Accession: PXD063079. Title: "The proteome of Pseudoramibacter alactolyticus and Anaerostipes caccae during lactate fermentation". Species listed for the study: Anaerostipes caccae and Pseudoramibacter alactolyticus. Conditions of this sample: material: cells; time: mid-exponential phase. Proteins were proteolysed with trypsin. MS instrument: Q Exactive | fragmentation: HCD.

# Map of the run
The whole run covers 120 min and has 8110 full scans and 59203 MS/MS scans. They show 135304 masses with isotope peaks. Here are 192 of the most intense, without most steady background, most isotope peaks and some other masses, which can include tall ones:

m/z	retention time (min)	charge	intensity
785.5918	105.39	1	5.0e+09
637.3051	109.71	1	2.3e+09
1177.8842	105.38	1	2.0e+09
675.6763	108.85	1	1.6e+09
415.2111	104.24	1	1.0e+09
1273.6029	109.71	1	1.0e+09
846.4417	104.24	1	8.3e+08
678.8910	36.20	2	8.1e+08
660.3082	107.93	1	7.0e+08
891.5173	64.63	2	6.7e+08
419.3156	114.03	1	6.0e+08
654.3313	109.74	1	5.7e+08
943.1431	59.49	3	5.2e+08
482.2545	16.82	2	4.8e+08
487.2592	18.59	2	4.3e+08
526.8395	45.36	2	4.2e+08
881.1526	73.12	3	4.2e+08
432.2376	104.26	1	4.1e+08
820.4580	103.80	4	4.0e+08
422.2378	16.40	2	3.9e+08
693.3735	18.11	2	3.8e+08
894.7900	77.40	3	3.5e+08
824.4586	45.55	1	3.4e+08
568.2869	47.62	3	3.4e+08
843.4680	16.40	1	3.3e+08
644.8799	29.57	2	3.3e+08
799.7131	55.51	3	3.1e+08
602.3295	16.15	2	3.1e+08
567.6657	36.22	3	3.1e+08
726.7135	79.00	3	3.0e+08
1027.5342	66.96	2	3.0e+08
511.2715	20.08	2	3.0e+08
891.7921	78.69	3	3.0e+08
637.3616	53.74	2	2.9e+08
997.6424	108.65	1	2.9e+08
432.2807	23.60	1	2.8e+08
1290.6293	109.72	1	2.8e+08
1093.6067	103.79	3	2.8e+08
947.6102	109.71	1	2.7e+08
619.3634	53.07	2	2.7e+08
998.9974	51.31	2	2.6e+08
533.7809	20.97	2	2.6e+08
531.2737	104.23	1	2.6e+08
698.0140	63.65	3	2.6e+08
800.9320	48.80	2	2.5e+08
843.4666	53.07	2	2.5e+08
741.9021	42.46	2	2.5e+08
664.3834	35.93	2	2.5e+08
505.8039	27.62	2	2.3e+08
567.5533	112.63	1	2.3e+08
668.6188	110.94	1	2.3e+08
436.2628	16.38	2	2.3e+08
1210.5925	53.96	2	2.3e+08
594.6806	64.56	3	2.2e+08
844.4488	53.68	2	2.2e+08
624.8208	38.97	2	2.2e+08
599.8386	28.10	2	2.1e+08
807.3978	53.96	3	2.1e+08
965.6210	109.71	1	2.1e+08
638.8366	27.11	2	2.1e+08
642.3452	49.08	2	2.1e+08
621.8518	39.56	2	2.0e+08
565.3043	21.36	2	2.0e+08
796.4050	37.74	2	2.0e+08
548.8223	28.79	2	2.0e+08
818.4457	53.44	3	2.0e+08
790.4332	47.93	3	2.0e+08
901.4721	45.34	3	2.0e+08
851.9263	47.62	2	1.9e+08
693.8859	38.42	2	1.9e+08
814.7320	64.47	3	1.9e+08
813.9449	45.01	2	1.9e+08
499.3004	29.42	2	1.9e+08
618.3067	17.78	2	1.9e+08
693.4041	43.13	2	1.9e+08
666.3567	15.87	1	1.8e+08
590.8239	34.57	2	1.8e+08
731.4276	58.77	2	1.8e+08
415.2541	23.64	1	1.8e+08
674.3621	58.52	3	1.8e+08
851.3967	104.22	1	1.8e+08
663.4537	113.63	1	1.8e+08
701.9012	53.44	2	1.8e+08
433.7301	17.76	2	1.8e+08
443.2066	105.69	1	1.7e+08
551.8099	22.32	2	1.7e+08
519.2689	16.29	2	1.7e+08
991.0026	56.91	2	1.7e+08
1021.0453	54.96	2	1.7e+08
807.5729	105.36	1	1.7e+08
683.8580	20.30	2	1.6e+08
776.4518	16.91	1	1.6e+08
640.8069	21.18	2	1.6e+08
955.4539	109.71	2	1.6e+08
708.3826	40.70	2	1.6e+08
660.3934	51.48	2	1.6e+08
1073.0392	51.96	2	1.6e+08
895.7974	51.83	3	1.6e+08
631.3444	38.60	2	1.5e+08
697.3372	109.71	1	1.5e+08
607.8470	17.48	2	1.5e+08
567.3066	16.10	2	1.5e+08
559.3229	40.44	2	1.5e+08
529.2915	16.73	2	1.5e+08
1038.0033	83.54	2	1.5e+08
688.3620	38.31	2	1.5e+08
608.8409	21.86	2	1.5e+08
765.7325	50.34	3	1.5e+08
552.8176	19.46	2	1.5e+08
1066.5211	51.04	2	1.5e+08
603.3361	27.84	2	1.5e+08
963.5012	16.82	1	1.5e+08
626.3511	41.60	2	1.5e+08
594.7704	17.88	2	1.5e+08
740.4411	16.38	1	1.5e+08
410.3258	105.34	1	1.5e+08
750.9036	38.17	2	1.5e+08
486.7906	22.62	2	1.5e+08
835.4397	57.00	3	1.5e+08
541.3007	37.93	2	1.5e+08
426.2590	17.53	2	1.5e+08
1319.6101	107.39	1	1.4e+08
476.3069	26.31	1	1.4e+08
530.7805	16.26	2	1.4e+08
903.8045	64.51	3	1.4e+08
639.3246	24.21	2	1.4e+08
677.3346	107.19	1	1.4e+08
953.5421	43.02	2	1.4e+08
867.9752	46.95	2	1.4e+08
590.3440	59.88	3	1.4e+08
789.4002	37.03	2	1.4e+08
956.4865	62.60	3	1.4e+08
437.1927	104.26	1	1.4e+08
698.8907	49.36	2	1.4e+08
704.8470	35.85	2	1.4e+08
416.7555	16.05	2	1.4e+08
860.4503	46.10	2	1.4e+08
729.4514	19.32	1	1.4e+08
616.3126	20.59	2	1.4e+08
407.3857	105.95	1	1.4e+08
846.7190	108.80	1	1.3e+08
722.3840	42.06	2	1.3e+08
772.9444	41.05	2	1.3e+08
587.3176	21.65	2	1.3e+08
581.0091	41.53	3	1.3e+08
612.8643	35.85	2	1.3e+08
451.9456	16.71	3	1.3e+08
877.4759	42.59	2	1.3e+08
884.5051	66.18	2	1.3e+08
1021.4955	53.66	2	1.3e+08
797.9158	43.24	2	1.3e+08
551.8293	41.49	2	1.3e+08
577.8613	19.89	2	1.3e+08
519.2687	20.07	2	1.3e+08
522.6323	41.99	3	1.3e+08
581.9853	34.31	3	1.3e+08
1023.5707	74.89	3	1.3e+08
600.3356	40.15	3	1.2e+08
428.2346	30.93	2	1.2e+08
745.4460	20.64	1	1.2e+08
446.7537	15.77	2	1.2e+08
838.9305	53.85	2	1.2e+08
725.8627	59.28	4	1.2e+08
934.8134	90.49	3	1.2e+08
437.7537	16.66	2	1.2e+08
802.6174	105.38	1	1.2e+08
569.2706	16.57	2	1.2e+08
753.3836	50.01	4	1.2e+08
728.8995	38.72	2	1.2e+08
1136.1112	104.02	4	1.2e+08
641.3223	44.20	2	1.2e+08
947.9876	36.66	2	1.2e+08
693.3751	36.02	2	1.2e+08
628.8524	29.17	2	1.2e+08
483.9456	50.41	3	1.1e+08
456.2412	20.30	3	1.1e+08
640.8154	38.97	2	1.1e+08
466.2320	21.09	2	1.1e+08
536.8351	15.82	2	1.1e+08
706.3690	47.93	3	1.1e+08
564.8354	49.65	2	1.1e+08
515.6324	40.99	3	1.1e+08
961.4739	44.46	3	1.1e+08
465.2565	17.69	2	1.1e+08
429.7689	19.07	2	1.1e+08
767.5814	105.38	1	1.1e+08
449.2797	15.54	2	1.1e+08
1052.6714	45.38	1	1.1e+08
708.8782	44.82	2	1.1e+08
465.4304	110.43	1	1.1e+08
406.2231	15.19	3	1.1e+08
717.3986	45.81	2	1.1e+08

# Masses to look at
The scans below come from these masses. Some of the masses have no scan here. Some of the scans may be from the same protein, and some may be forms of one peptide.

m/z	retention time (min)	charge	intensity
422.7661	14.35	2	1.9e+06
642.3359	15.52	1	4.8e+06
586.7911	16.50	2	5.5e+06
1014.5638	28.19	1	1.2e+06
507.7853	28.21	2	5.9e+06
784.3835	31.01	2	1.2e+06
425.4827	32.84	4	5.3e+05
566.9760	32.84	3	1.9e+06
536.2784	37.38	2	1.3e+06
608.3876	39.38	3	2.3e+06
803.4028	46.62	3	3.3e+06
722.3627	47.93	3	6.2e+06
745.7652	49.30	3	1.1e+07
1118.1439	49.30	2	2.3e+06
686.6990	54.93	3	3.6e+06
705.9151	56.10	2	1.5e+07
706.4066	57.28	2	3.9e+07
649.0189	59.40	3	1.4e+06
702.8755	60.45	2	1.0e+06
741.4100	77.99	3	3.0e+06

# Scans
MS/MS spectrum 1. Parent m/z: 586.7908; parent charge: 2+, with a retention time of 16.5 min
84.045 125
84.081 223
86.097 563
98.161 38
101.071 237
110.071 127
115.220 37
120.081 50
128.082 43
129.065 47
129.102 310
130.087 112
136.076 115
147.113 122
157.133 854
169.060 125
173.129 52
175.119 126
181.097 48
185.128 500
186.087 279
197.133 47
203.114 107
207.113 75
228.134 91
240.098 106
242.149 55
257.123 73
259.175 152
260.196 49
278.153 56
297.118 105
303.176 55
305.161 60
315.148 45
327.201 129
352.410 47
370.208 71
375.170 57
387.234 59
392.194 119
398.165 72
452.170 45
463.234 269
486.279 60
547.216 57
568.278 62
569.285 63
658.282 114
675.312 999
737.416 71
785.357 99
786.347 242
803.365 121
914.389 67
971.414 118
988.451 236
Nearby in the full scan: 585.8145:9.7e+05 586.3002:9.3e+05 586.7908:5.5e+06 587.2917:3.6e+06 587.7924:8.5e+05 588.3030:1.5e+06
Fragment matches:
m/z 147.11: y1 +K
m/z 278.15: y2 +M
m/z 392.19: y3 +N
m/z 463.23: y4 +A
m/z 675.31: y6 +PD
m/z 803.37: y7 +Q
m/z 988.45: y9 +GQ
m/z 185.13: b2 +AL
m/z 242.15: b3 +G
m/z 370.21: b4 +Q
m/z 129.10: y1-H2O
m/z 130.09: y1-NH3
m/z 375.17: y3-NH3
m/z 658.28: y6-NH3
m/z 785.36: y7-H2O
m/z 786.35: y7-NH3
m/z 157.13: a2
m/z 186.09: int. GQ
m/z 257.12: int. QQ
m/z 398.17: int. PDAN
m/z 84.05: imm(Q-NH3)
m/z 84.08: imm(K-NH3)
m/z 86.10: imm(L/I)
m/z 101.07: imm(Q)
Interpretation: ALGQQPDANMK - 99%
Source protein: Chaperone protein HtpG (htpG, E6MI20)

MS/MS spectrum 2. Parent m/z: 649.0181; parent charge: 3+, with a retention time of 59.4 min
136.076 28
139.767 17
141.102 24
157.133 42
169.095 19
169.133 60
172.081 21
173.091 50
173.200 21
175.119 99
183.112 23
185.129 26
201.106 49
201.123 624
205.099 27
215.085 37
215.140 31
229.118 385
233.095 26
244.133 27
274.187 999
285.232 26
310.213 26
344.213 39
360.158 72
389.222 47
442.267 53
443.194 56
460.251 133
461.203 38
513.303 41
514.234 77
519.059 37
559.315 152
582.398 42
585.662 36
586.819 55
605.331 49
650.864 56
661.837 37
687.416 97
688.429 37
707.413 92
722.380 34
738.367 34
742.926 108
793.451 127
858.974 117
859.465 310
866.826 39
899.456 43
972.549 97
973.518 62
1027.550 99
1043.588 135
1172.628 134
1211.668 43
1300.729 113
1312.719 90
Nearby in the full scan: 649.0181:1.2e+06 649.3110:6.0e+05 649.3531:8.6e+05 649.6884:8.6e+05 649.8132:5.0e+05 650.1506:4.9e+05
Fragment matches:
m/z 175.12: y1 +R
m/z 274.19: y2 +V
m/z 389.22: y3 +D
m/z 460.25: y4 +A
m/z 559.32: y5 +V
m/z 687.42: y6 +K
m/z 344.21: y6++
m/z 859.47: y8 +GD
m/z 972.55: y9 +L
m/z 1043.59: y10 +A
m/z 1172.63: y11 +E
m/z 586.82: y11++
m/z 1300.73: y12 +K
m/z 650.86: y12++
m/z 707.41: y13++ +I
m/z 742.93: y14++ +A
m/z 793.45: y15++ +T
m/z 858.97: y16++ +M
m/z 229.12: b2 +DL
m/z 360.16: b3 +M
m/z 461.20: b4 +T
m/z 973.52: b9
m/z 443.19: b4-H2O
m/z 514.23: b5-H2O
m/z 201.12: a2
m/z 157.13: int. AI-CO
m/z 173.09: int. TA
m/z 185.13: int. AI
m/z 205.10: int. MT-CO
m/z 215.09: int. MT-H2O
m/z 233.10: int. MT
m/z 442.27: int. AIKE
Interpretation: DLMTAIKEALGDKVADVR - 99%
Source protein: Chaperone protein HtpG (htpG, E6MI20)

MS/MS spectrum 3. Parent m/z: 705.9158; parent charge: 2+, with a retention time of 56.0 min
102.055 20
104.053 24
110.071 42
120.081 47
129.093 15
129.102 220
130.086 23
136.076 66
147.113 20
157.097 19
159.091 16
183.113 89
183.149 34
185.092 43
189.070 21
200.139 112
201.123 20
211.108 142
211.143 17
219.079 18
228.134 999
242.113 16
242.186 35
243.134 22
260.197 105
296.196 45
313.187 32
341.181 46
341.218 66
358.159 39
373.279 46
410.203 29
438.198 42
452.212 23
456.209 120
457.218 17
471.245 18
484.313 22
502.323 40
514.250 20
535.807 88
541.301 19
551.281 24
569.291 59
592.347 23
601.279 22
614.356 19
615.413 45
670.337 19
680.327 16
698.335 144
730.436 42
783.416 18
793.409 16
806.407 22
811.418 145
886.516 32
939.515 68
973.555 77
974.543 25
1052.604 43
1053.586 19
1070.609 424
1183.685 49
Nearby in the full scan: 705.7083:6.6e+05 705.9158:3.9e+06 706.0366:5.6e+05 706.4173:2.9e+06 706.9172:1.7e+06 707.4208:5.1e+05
Fragment matches:
m/z 260.20: y2 +KL
m/z 373.28: y3 +I
m/z 502.32: y4 +E
m/z 615.41: y5 +I
m/z 730.44: y6 +D
m/z 886.52: y8 +GV
m/z 973.56: y9 +S
m/z 1070.61: y10 +P
m/z 535.81: y10++
m/z 1183.69: y11 +L
m/z 592.35: y11++
m/z 228.13: b2 +LN
m/z 341.22: b3 +L
m/z 242.19: y2-H2O
m/z 484.31: y4-H2O
m/z 1052.60: y10-H2O
m/z 1053.59: y10-NH3
m/z 211.11: b2-NH3
m/z 200.14: a2
m/z 129.10: int. GV-CO
m/z 157.10: int. GV
m/z 183.15: int. LP-CO
m/z 185.09: int. PS
m/z 211.14: int. LP
m/z 242.11: int. PSG
m/z 243.13: int. IE
m/z 341.18: int. PSGV
m/z 358.16: int. DIE
m/z 456.21: int. PSGVD
m/z 471.25: int. DIEI
m/z 569.29: int. PSGVDI
m/z 102.06: imm(E)
Interpretation: LNLPSGVDIEIKL - 99%
Source protein: Small ribosomal subunit protein uS10 (rpsJ, E6MHM7)

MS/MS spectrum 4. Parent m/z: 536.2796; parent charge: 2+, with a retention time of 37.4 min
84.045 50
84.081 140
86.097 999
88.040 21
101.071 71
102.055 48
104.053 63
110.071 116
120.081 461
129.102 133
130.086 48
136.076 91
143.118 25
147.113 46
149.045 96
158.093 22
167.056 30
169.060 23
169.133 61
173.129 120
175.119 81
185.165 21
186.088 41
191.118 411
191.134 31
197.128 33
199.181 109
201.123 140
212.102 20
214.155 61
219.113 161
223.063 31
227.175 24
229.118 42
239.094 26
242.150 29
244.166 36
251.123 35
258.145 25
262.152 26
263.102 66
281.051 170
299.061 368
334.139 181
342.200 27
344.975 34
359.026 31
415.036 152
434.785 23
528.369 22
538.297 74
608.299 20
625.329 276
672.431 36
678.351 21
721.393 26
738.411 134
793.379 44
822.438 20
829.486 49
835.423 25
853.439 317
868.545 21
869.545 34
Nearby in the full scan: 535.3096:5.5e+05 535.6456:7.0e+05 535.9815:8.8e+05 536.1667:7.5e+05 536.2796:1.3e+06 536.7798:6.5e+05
Fragment matches:
m/z 175.12: y1 +R
m/z 262.15: y2 +S
m/z 538.30: y4 +YL
m/z 625.33: y5 +S
m/z 738.41: y6 +I
m/z 853.44: y7 +D
m/z 219.11: b2 +AF
m/z 334.14: b3 +D
m/z 158.09: y1-NH3
m/z 608.30: y5-NH3
m/z 721.39: y6-NH3
m/z 835.42: y7-H2O
m/z 191.12: a2
m/z 173.13: int. IS-CO
m/z 201.12: int. IS
m/z 229.12: int. DI
m/z 263.10: int. FD
m/z 86.10: imm(L/I)
m/z 88.04: imm(D)
m/z 120.08: imm(F)
m/z 136.08: imm(Y)
Interpretation: AFDISYLSR - 99%
Source protein: Proline--tRNA ligase (proS, E6MHS6)

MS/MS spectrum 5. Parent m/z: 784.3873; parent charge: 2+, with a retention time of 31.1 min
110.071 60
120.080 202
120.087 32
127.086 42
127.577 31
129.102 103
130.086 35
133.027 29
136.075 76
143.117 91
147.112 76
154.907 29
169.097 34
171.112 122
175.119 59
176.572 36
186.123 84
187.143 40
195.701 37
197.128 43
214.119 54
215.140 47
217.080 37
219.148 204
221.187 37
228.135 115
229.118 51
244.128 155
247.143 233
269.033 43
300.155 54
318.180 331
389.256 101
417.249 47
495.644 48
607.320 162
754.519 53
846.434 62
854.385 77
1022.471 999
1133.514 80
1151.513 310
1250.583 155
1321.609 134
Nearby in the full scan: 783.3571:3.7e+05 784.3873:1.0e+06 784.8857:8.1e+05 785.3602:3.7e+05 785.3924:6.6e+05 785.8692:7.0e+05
Fragment matches:
m/z 175.12: y1 +R
m/z 607.32: y5
m/z 854.39: y7 +SC[+57.0215]
m/z 1022.47: y9 +PA
m/z 1151.51: y10 +E
m/z 1250.58: y11 +V
m/z 1321.61: y12 +A
m/z 247.14: b2 +FV
m/z 318.18: b3 +A
m/z 417.25: b4 +V
m/z 219.15: a2
m/z 389.26: a4
m/z 143.12: int. VA-CO
m/z 169.10: int. PA
m/z 171.11: int. VA
m/z 229.12: int. VE
m/z 300.16: int. AVE
m/z 120.08: imm(F)
Interpretation: FVAVEPASC[+57.0215]PSFTR - 90%
Source protein: tryptophan synthase (HMP0721_0881, E6MFX0)

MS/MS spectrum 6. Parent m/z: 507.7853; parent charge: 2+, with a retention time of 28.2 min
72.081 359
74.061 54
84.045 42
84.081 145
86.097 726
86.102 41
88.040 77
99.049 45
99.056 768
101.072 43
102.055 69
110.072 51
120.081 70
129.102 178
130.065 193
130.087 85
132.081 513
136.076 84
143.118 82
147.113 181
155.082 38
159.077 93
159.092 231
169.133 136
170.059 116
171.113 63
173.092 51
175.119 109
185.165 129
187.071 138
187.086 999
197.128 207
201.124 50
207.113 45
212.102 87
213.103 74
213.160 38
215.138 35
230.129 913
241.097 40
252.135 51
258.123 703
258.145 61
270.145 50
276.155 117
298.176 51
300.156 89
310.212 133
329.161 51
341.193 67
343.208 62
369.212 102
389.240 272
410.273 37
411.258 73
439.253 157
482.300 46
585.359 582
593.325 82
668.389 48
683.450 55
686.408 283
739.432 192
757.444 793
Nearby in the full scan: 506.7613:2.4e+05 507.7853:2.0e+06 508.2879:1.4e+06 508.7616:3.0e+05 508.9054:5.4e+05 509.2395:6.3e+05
Fragment matches:
m/z 147.11: y1 +K
m/z 276.16: y2 +E
m/z 389.24: y3 +L
m/z 585.36: y5 +PV
m/z 686.41: y6 +T
m/z 757.44: y7 +A
m/z 258.12: b2 +AW
m/z 329.16: b3 +A
m/z 129.10: y1-H2O
m/z 130.09: y1-NH3
m/z 258.15: y2-H2O
m/z 739.43: y7-H2O
m/z 230.13: a2
m/z 155.08: int. AT-H2O
m/z 169.13: int. PV-CO
m/z 173.09: int. AT
m/z 185.17: int. VL-CO
m/z 197.13: int. PV
m/z 213.16: int. VL
m/z 252.14: int. ATP-H2O
m/z 270.15: int. ATP
m/z 298.18: int. TPV
m/z 310.21: int. PVL
m/z 369.21: int. ATPV
m/z 411.26: int. TPVL
m/z 439.25: int. PVLE
m/z 72.08: imm(V)
m/z 74.06: imm(T)
m/z 84.05: imm(E-H2O)
m/z 84.08: imm(K-NH3)
m/z 86.10: imm(L/I)
m/z 102.06: imm(E)
m/z 159.09: imm(W)
Interpretation: AWATPVLEK - 99%
Source protein: Cobalt transport protein CbiN (cbiN, E6MI82)

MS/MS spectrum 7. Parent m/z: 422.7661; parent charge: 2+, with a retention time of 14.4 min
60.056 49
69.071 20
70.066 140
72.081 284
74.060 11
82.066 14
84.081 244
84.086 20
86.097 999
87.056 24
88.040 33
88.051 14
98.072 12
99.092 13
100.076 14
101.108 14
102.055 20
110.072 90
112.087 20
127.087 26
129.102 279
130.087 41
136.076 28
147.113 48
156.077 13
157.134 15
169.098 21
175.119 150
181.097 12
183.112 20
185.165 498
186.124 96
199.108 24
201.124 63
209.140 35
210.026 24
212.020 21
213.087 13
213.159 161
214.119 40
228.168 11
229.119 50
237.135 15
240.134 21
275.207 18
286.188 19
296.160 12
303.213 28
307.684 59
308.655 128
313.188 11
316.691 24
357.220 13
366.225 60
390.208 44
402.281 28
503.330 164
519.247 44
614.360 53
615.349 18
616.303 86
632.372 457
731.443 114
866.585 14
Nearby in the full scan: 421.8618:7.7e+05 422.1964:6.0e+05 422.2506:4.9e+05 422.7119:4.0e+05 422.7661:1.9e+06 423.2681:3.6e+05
Fragment matches:
m/z 175.12: y1 +R
m/z 303.21: y2 +K
m/z 402.28: y3 +V
m/z 503.33: y4 +T
m/z 632.37: y5 +E
m/z 316.69: y5++
m/z 731.44: y6 +V
m/z 366.23: y6++
m/z 213.16: b2 +IV
m/z 286.19: y2-NH3
m/z 614.36: y5-H2O
m/z 615.35: y5-NH3
m/z 307.68: y5-H2O++
m/z 357.22: y6-H2O++
m/z 185.17: a2
m/z 183.11: int. TV-H2O
m/z 201.12: int. TV
m/z 228.17: int. VK
m/z 229.12: int. VE
m/z 72.08: imm(V)
m/z 74.06: imm(T)
m/z 84.08: imm(K-NH3)
m/z 86.10: imm(L/I)
m/z 101.11: imm(K)
m/z 102.06: imm(E)
m/z 112.09: imm(R-NH3)
Interpretation: IVETVKR - 95%
Source protein: Small ribosomal subunit protein uS10 (rpsJ, E6MHM7)

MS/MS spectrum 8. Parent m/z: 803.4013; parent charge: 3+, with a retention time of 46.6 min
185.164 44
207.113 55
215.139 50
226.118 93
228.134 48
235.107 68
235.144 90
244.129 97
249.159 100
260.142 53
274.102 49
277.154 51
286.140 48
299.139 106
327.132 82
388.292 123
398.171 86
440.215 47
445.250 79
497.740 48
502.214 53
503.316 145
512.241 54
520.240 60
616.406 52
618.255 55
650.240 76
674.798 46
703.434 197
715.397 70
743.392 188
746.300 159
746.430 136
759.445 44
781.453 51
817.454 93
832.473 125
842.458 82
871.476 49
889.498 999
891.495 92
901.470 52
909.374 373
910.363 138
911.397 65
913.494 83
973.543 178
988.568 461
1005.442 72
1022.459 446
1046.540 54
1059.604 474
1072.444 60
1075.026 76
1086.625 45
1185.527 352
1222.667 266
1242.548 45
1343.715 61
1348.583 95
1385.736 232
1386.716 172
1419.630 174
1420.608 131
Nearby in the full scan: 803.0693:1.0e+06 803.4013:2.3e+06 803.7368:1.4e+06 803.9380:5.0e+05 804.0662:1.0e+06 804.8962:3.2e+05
Fragment matches:
m/z 388.29: y3 +KIK
m/z 503.32: y4 +D
m/z 616.41: y5 +I
m/z 703.43: y6 +S
m/z 832.47: y7 +E
m/z 889.50: y8 +G
m/z 445.25: y8++
m/z 988.57: y9 +V
m/z 1059.60: y10 +A
m/z 1222.67: y11 +Y
m/z 1385.74: y12 +Y
m/z 260.14: b2 +MK
m/z 618.26: b5 +DDQ
m/z 909.37: b7 +QY
m/z 1022.46: b8 +I
m/z 1185.53: b9 +Y
m/z 1348.58: b10 +Y
m/z 674.80: b10++
m/z 1419.63: b11 +A
m/z 871.48: y8-H2O
m/z 1005.44: b8-NH3
m/z 207.11: int. YA-CO
m/z 228.13: int. AVG
m/z 235.11: int. YA
m/z 244.13: int. KD
m/z 249.16: int. YI-CO
m/z 274.10: int. GES
m/z 277.15: int. YI
m/z 286.14: int. VGE
m/z 299.14: int. YY-CO
m/z 327.13: int. YY
m/z 398.17: int. YYA
m/z 440.22: int. YIY
Interpretation: MKDDQQYIYYAVGESIDKIK selected as M+1 - 99%
Source protein: Chaperone protein HtpG (htpG, E6MI20)

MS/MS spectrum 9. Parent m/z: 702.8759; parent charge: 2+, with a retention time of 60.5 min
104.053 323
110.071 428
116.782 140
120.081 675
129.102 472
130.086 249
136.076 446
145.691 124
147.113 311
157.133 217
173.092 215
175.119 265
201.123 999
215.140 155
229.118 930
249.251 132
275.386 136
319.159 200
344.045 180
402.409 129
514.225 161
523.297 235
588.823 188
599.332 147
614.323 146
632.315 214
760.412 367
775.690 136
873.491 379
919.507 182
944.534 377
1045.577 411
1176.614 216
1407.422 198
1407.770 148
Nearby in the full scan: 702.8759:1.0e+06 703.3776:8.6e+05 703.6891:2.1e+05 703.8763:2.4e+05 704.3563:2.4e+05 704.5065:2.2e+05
Relative to scan 2, this peptide measures about 540.30 Da lighter. Shared peaks include that scan's b2. Shifted by that mass, divided by the ion's charge: scan 2's y15++ to 523.30 (y10++ here), y16++ to 588.82 (y11++ here).
Fragment matches:
m/z 147.11: y1 +K
m/z 319.16: y3 +GD
m/z 632.32: y6 +EAL
m/z 760.41: y7 +K
m/z 873.49: y8 +I
m/z 944.53: y9 +A
m/z 1045.58: y10 +T
m/z 523.30: y10++
m/z 1176.61: y11 +M
m/z 588.82: y11++
m/z 229.12: b2 +DL
m/z 129.10: y1-H2O
m/z 130.09: y1-NH3
m/z 614.32: y6-H2O
m/z 514.23: b5-H2O
m/z 201.12: a2
m/z 173.09: int. TA
m/z 104.05: imm(M)
Interpretation: DLMTAIKEALGDK - 99%
Source protein: Chaperone protein HtpG (htpG, E6MI20)

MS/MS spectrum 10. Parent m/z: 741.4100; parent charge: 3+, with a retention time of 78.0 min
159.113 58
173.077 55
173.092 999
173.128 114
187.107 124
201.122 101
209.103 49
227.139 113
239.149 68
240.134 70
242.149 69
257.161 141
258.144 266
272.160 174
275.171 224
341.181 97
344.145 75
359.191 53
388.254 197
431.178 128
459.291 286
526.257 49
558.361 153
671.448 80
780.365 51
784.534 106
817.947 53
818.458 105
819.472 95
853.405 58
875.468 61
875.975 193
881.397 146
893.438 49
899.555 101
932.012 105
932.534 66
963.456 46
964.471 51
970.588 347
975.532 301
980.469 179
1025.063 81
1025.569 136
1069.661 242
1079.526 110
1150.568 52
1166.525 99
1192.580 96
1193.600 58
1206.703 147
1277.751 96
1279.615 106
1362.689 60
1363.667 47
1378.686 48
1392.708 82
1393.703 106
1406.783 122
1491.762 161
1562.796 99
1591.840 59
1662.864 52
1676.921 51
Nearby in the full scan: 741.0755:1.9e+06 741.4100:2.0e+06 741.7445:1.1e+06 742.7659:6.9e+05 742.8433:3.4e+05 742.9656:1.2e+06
Fragment matches:
m/z 275.17: y2 +QK
m/z 388.25: y3 +I
m/z 459.29: y4 +A
m/z 558.36: y5 +V
m/z 671.45: y6 +L
m/z 784.53: y7 +L
m/z 899.56: y8 +D
m/z 970.59: y9 +A
m/z 1069.66: y10 +V
m/z 1206.70: y11 +H
m/z 1277.75: y12 +A
m/z 1406.78: y13 +E
m/z 817.95: y15++ +DI
m/z 875.47: y16++ +D
m/z 932.01: y17++ +L
m/z 975.53: y18++ +S
m/z 1025.06: y19++ +V
m/z 173.09: b2 +TA
m/z 272.16: b3 +V
m/z 359.19: b4 +S
m/z 257.16: y2-H2O
m/z 258.14: y2-NH3
m/z 341.18: b4-H2O
m/z 159.11: int. VS-CO
m/z 173.13: int. SL-CO
m/z 187.11: int. VS
m/z 201.12: int. SL
m/z 209.10: int. AH
m/z 242.15: int. IQ
m/z 344.15: int. LDD
m/z 431.18: int. SLDD
m/z 875.98: y16++ 13C
m/z 1025.57: y19++ 13C
Interpretation: TAVSLDDIEAHVADLLVAIQK selected as M+1 - 99%
Source protein: Proline--tRNA ligase (proS, E6MHS6)

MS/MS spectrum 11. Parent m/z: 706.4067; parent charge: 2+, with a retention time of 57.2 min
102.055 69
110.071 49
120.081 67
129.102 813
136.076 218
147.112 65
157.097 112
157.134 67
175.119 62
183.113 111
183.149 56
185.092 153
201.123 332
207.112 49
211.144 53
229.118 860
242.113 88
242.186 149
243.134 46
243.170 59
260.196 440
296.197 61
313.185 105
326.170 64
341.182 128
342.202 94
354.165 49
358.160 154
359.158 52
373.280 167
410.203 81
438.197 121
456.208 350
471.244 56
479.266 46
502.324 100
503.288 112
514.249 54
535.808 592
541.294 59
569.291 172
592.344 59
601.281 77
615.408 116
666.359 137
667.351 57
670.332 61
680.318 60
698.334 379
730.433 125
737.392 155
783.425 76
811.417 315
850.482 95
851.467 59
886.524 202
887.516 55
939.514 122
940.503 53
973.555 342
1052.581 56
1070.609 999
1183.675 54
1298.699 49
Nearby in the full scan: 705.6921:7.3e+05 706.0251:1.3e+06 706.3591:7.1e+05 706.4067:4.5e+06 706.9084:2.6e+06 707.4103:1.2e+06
Compared with scan 3, the neutral mass is about 0.98 Da heavier. Recurring here: scan 3's y4, y5, y6, y8, y9, y10, y10++ and y11++. Shifted by that mass: that scan's b2 to 229.12, b3 to 342.20.
Fragment matches:
m/z 260.20: y2 +KL
m/z 373.28: y3 +I
m/z 502.32: y4 +E
m/z 615.41: y5 +I
m/z 730.43: y6 +D
m/z 886.52: y8 +GV
m/z 973.56: y9 +S
m/z 1070.61: y10 +P
m/z 535.81: y10++
m/z 592.34: y11++ +L
m/z 229.12: b2 +LN[+0.9840]
m/z 342.20: b3 +L
m/z 242.19: y2-H2O
m/z 243.17: y2-NH3
m/z 201.12: a2
m/z 129.10: int. GV-CO
m/z 157.10: int. GV
m/z 183.15: int. LP-CO
m/z 185.09: int. PS
m/z 211.14: int. LP
m/z 242.11: int. PSG
m/z 243.13: int. IE
m/z 326.17: int. N[+0.9840]LP
m/z 341.18: int. PSGV
m/z 358.16: int. DIE
m/z 359.16: int. SGVD
m/z 456.21: int. PSGVD
m/z 471.24: int. DIEI
m/z 569.29: int. PSGVDI
m/z 102.06: imm(E)
Interpretation: LN[+0.9840]LPSGVDIEIKL - 98%
Source protein: Small ribosomal subunit protein uS10 (rpsJ, E6MHM7)

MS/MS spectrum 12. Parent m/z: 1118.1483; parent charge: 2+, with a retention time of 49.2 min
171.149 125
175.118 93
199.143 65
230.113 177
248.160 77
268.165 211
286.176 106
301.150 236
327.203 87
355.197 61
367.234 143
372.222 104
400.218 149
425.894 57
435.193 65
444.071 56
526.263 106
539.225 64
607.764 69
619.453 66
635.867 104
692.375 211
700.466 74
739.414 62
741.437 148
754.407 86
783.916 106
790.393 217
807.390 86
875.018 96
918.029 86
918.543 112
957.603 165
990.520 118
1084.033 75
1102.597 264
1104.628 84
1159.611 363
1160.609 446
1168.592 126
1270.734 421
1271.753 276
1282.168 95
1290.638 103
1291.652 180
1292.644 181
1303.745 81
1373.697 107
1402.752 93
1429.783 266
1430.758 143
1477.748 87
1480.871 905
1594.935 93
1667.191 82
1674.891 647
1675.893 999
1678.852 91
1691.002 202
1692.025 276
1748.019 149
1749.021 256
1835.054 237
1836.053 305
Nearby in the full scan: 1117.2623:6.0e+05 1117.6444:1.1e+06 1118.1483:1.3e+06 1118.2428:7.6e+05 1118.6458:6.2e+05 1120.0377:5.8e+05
Fragment matches:
m/z 175.12: y1 +R
m/z 700.47: y6
m/z 957.60: y8 +KE
m/z 1270.73: y11 +PTD
m/z 635.87: y11++
m/z 1480.87: y13 +PL
m/z 1691.00: y15 +PI
m/z 1748.02: y16 +G
m/z 1835.05: y17 +S
m/z 918.03: y17++
m/z 230.11: b3 +TGA
m/z 301.15: b4 +A
m/z 400.22: b5 +V
m/z 754.41: b9
m/z 526.26: b7-H2O
m/z 372.22: a5
m/z 268.17: int. GPI
m/z 355.20: int. SGPI
m/z 1749.02: y16 13C
m/z 1836.05: y17 13C
Interpretation: TGAAVSGPIPLPTDKEVVTILR selected as M+1 - 90%
Source protein: Small ribosomal subunit protein uS10 (rpsJ, E6MHM7)

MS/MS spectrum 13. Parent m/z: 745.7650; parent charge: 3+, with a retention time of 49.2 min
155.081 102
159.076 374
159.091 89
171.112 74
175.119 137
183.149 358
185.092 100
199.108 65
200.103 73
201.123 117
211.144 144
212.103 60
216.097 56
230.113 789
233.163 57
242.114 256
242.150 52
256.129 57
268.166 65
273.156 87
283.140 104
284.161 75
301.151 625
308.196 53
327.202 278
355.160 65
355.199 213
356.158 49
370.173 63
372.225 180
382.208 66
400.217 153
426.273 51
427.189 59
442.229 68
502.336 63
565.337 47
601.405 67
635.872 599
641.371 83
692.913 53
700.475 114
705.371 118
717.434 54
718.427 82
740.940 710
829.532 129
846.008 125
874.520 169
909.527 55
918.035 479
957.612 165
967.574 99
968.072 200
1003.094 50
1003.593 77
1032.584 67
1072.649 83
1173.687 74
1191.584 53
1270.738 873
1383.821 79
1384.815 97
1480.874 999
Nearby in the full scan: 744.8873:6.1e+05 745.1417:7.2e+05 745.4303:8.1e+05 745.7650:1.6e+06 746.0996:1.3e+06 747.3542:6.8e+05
Fragment matches:
m/z 175.12: y1 +R
m/z 502.34: y4 +TIL
m/z 601.41: y5 +V
m/z 700.48: y6 +V
m/z 957.61: y8 +KE
m/z 1173.69: y10 +TD
m/z 1270.74: y11 +P
m/z 635.87: y11++
m/z 1383.82: y12 +L
m/z 1480.87: y13 +P
m/z 740.94: y13++
m/z 846.01: y15++ +PI
m/z 874.52: y16++ +G
m/z 918.04: y17++ +S
m/z 967.57: y18++ +V
m/z 1003.09: y19++ +A
m/z 159.08: b2 +TG
m/z 230.11: b3 +A
m/z 301.15: b4 +A
m/z 400.22: b5 +V
m/z 909.53: y17-NH3++
m/z 212.10: b3-H2O
m/z 283.14: b4-H2O
m/z 382.21: b5-H2O
m/z 273.16: a4
m/z 372.23: a5
m/z 155.08: int. GP
m/z 171.11: int. AV
m/z 183.15: int. PI-CO
m/z 199.11: int. PT
m/z 200.10: int. GAA
m/z 201.12: int. VT
m/z 211.14: int. PI
m/z 242.11: int. SGP
m/z 242.15: int. AAV
m/z 268.17: int. GPI
m/z 308.20: int. PIP
m/z 355.20: int. SGPI
m/z 442.23: int. PTDK
m/z 968.07: y18++ 13C
m/z 1003.59: y19++ 13C
m/z 1384.82: y12 13C
Interpretation: TGAAVSGPIPLPTDKEVVTILR selected as M+1 - 99%
Source protein: Small ribosomal subunit protein uS10 (rpsJ, E6MHM7)

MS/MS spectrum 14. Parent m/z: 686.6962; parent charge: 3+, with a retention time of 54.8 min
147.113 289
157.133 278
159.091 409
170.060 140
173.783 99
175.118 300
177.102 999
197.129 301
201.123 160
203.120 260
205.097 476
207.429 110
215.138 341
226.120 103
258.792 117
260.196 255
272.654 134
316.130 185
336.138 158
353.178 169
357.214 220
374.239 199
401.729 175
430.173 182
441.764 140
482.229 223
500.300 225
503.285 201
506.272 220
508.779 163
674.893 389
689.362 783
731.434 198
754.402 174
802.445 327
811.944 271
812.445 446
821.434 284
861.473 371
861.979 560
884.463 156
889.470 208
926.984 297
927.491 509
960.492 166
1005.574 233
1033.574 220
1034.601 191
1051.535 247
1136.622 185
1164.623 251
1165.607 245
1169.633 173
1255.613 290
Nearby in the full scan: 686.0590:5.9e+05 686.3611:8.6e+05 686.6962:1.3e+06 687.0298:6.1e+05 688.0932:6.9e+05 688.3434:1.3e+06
Fragment matches:
m/z 147.11: y1 +K
m/z 260.20: y2 +I
m/z 374.24: y3 +N
m/z 503.29: y4 +E
m/z 689.36: y5 +W
m/z 802.45: y6 +I
m/z 401.73: y6++
m/z 811.94: y13++
m/z 861.47: y14++ +V
m/z 926.98: y15++ +M
m/z 205.10: b2 +GF
m/z 336.14: b3 +M
m/z 357.21: y3-NH3
m/z 177.10: a2
m/z 430.17: int. WEN
m/z 500.30: int. MVIR
m/z 159.09: imm(W)
m/z 812.45: y13++ 13C
m/z 861.98: y14++ 13C
m/z 927.49: y15++ 13C
Interpretation: GFMVIRPYGYAIWENIK selected as M+1 - 99%
Source protein: Proline--tRNA ligase (proS, E6MHS6)

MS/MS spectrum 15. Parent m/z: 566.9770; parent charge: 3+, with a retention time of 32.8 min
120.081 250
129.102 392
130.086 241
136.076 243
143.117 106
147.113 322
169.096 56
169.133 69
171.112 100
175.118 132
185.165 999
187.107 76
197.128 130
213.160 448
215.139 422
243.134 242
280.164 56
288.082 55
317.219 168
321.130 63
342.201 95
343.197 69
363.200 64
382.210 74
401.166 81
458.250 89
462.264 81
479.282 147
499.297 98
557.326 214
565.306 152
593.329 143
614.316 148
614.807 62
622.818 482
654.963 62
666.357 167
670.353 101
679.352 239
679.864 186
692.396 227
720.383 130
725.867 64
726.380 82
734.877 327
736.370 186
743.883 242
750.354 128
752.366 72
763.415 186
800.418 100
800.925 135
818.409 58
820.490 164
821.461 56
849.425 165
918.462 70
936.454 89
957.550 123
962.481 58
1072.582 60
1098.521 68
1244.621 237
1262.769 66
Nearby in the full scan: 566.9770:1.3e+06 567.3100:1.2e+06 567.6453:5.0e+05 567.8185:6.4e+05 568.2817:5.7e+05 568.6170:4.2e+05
Fragment matches:
m/z 147.11: y1 +K
m/z 317.22: y3 +GL
m/z 593.33: y5 +FE
m/z 692.40: y6 +V
m/z 820.49: y7 +K
m/z 957.55: y8 +H
m/z 479.28: y8++
m/z 1072.58: y9 +D
m/z 565.31: y10++ +G
m/z 1244.62: y11 +N[+0.9840]
m/z 622.82: y11++
m/z 679.35: y12++ +I
m/z 743.88: y13++ +E
m/z 800.42: y14++ +L
m/z 213.16: b2 +VL
m/z 342.20: b3 +E
m/z 129.10: y1-H2O
m/z 130.09: y1-NH3
m/z 670.35: y12-H2O++
m/z 734.88: y13-H2O++
m/z 185.17: a2
m/z 143.12: int. GL-CO
m/z 171.11: int. GL
m/z 215.14: int. LE-CO
m/z 243.13: int. LE
m/z 288.08: int. N[+0.9840]GD
m/z 401.17: int. IN[+0.9840]GD
m/z 120.08: imm(F)
m/z 800.93: y14++ 13C
Interpretation: VLEIN[+0.9840]GDHKVFEGLK - 99%
Source protein: Chaperone protein HtpG (htpG, E6MI20)

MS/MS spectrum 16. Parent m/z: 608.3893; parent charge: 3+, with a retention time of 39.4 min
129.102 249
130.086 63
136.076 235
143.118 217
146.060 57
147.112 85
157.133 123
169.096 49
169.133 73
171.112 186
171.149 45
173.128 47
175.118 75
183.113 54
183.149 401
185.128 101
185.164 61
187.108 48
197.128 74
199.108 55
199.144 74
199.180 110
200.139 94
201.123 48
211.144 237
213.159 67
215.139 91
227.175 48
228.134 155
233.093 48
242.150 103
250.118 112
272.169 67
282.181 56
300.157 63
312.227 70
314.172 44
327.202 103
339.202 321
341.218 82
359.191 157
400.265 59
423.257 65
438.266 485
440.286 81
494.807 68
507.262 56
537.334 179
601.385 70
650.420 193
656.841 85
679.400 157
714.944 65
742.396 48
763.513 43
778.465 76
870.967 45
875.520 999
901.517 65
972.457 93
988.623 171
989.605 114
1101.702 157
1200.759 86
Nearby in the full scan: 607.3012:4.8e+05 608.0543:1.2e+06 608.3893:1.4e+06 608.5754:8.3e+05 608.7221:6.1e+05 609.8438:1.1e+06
Fragment matches:
m/z 175.12: y1 +R
m/z 272.17: y2 +P
m/z 400.27: y3 +K
m/z 537.33: y4 +H
m/z 679.40: y6 +AA
m/z 778.47: y7 +V
m/z 875.52: y8 +P
m/z 438.27: y8++
m/z 988.62: y9 +I
m/z 494.81: y9++
m/z 1101.70: y10 +I
m/z 1200.76: y11 +V
m/z 650.42: y12++ +V
m/z 185.13: b2 +IA
m/z 282.18: b3 +P
m/z 157.13: a2
m/z 242.15: int. VAA
m/z 312.23: int. VVI
m/z 327.20: int. QVV
m/z 339.20: int. PIQ
m/z 341.22: int. IQV
m/z 440.29: int. IQVV
Interpretation: IAPIQVVIIPVAAHKPR selected as M+1 - 98%
Source protein: Proline--tRNA ligase (proS, E6MHS6)

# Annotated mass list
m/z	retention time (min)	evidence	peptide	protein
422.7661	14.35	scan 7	IVETVKR	rpsJ
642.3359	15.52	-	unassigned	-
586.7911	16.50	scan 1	ALGQQPDANMK	htpG
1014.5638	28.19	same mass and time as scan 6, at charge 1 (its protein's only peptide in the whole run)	AWATPVLEK	cbiN (rests on one peptide)
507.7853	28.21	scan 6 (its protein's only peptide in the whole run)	AWATPVLEK	cbiN (rests on one peptide)
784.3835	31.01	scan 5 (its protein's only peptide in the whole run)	FVAVEPASC[+57.0215]PSFTR	tryptophan synthase (E6MFX0) (rests on one peptide)
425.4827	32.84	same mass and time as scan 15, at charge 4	VLEIN[+0.9840]GDHKVFEGLK	htpG
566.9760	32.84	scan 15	VLEIN[+0.9840]GDHKVFEGLK	htpG
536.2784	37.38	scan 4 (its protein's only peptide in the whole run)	AFDISYLSR	proS (rests on one peptide)
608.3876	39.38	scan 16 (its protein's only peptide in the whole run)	IAPIQVVIIPVAAHKPR selected as M+1	proS (rests on one peptide)
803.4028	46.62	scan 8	MKDDQQYIYYAVGESIDKIK selected as M+1	htpG
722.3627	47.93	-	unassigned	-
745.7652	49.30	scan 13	TGAAVSGPIPLPTDKEVVTILR selected as M+1	rpsJ
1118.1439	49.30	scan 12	TGAAVSGPIPLPTDKEVVTILR selected as M+1	rpsJ
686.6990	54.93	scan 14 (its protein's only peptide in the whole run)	GFMVIRPYGYAIWENIK selected as M+1	proS (rests on one peptide)
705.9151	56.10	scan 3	LNLPSGVDIEIKL	rpsJ
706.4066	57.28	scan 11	LN[+0.9840]LPSGVDIEIKL	rpsJ
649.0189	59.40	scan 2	DLMTAIKEALGDKVADVR	htpG
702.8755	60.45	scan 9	DLMTAIKEALGDK	htpG
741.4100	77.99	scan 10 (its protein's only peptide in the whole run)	TAVSLDDIEAHVADLLVAIQK selected as M+1	proS (rests on one peptide)

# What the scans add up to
- Scans 1, 2, 8, 9 and 15: 5 peptides of Chaperone protein HtpG (htpG, E6MI20). These scans cover residues 438-457, 524-541, 573-583 and 587-601 of its 646 residues.
- Scans 3, 7, 11, 12 and 13: 3 peptides of Small ribosomal subunit protein uS10 (rpsJ, E6MHM7). These scans cover residues 43-71 and 108-120 of its 120 residues.
- Scans 4, 10, 14 and 16: 4 peptides of Proline--tRNA ligase (proS, E6MHS6). These scans cover residues 40-56, 244-252, 290-306 and 372-392 of its 482 residues.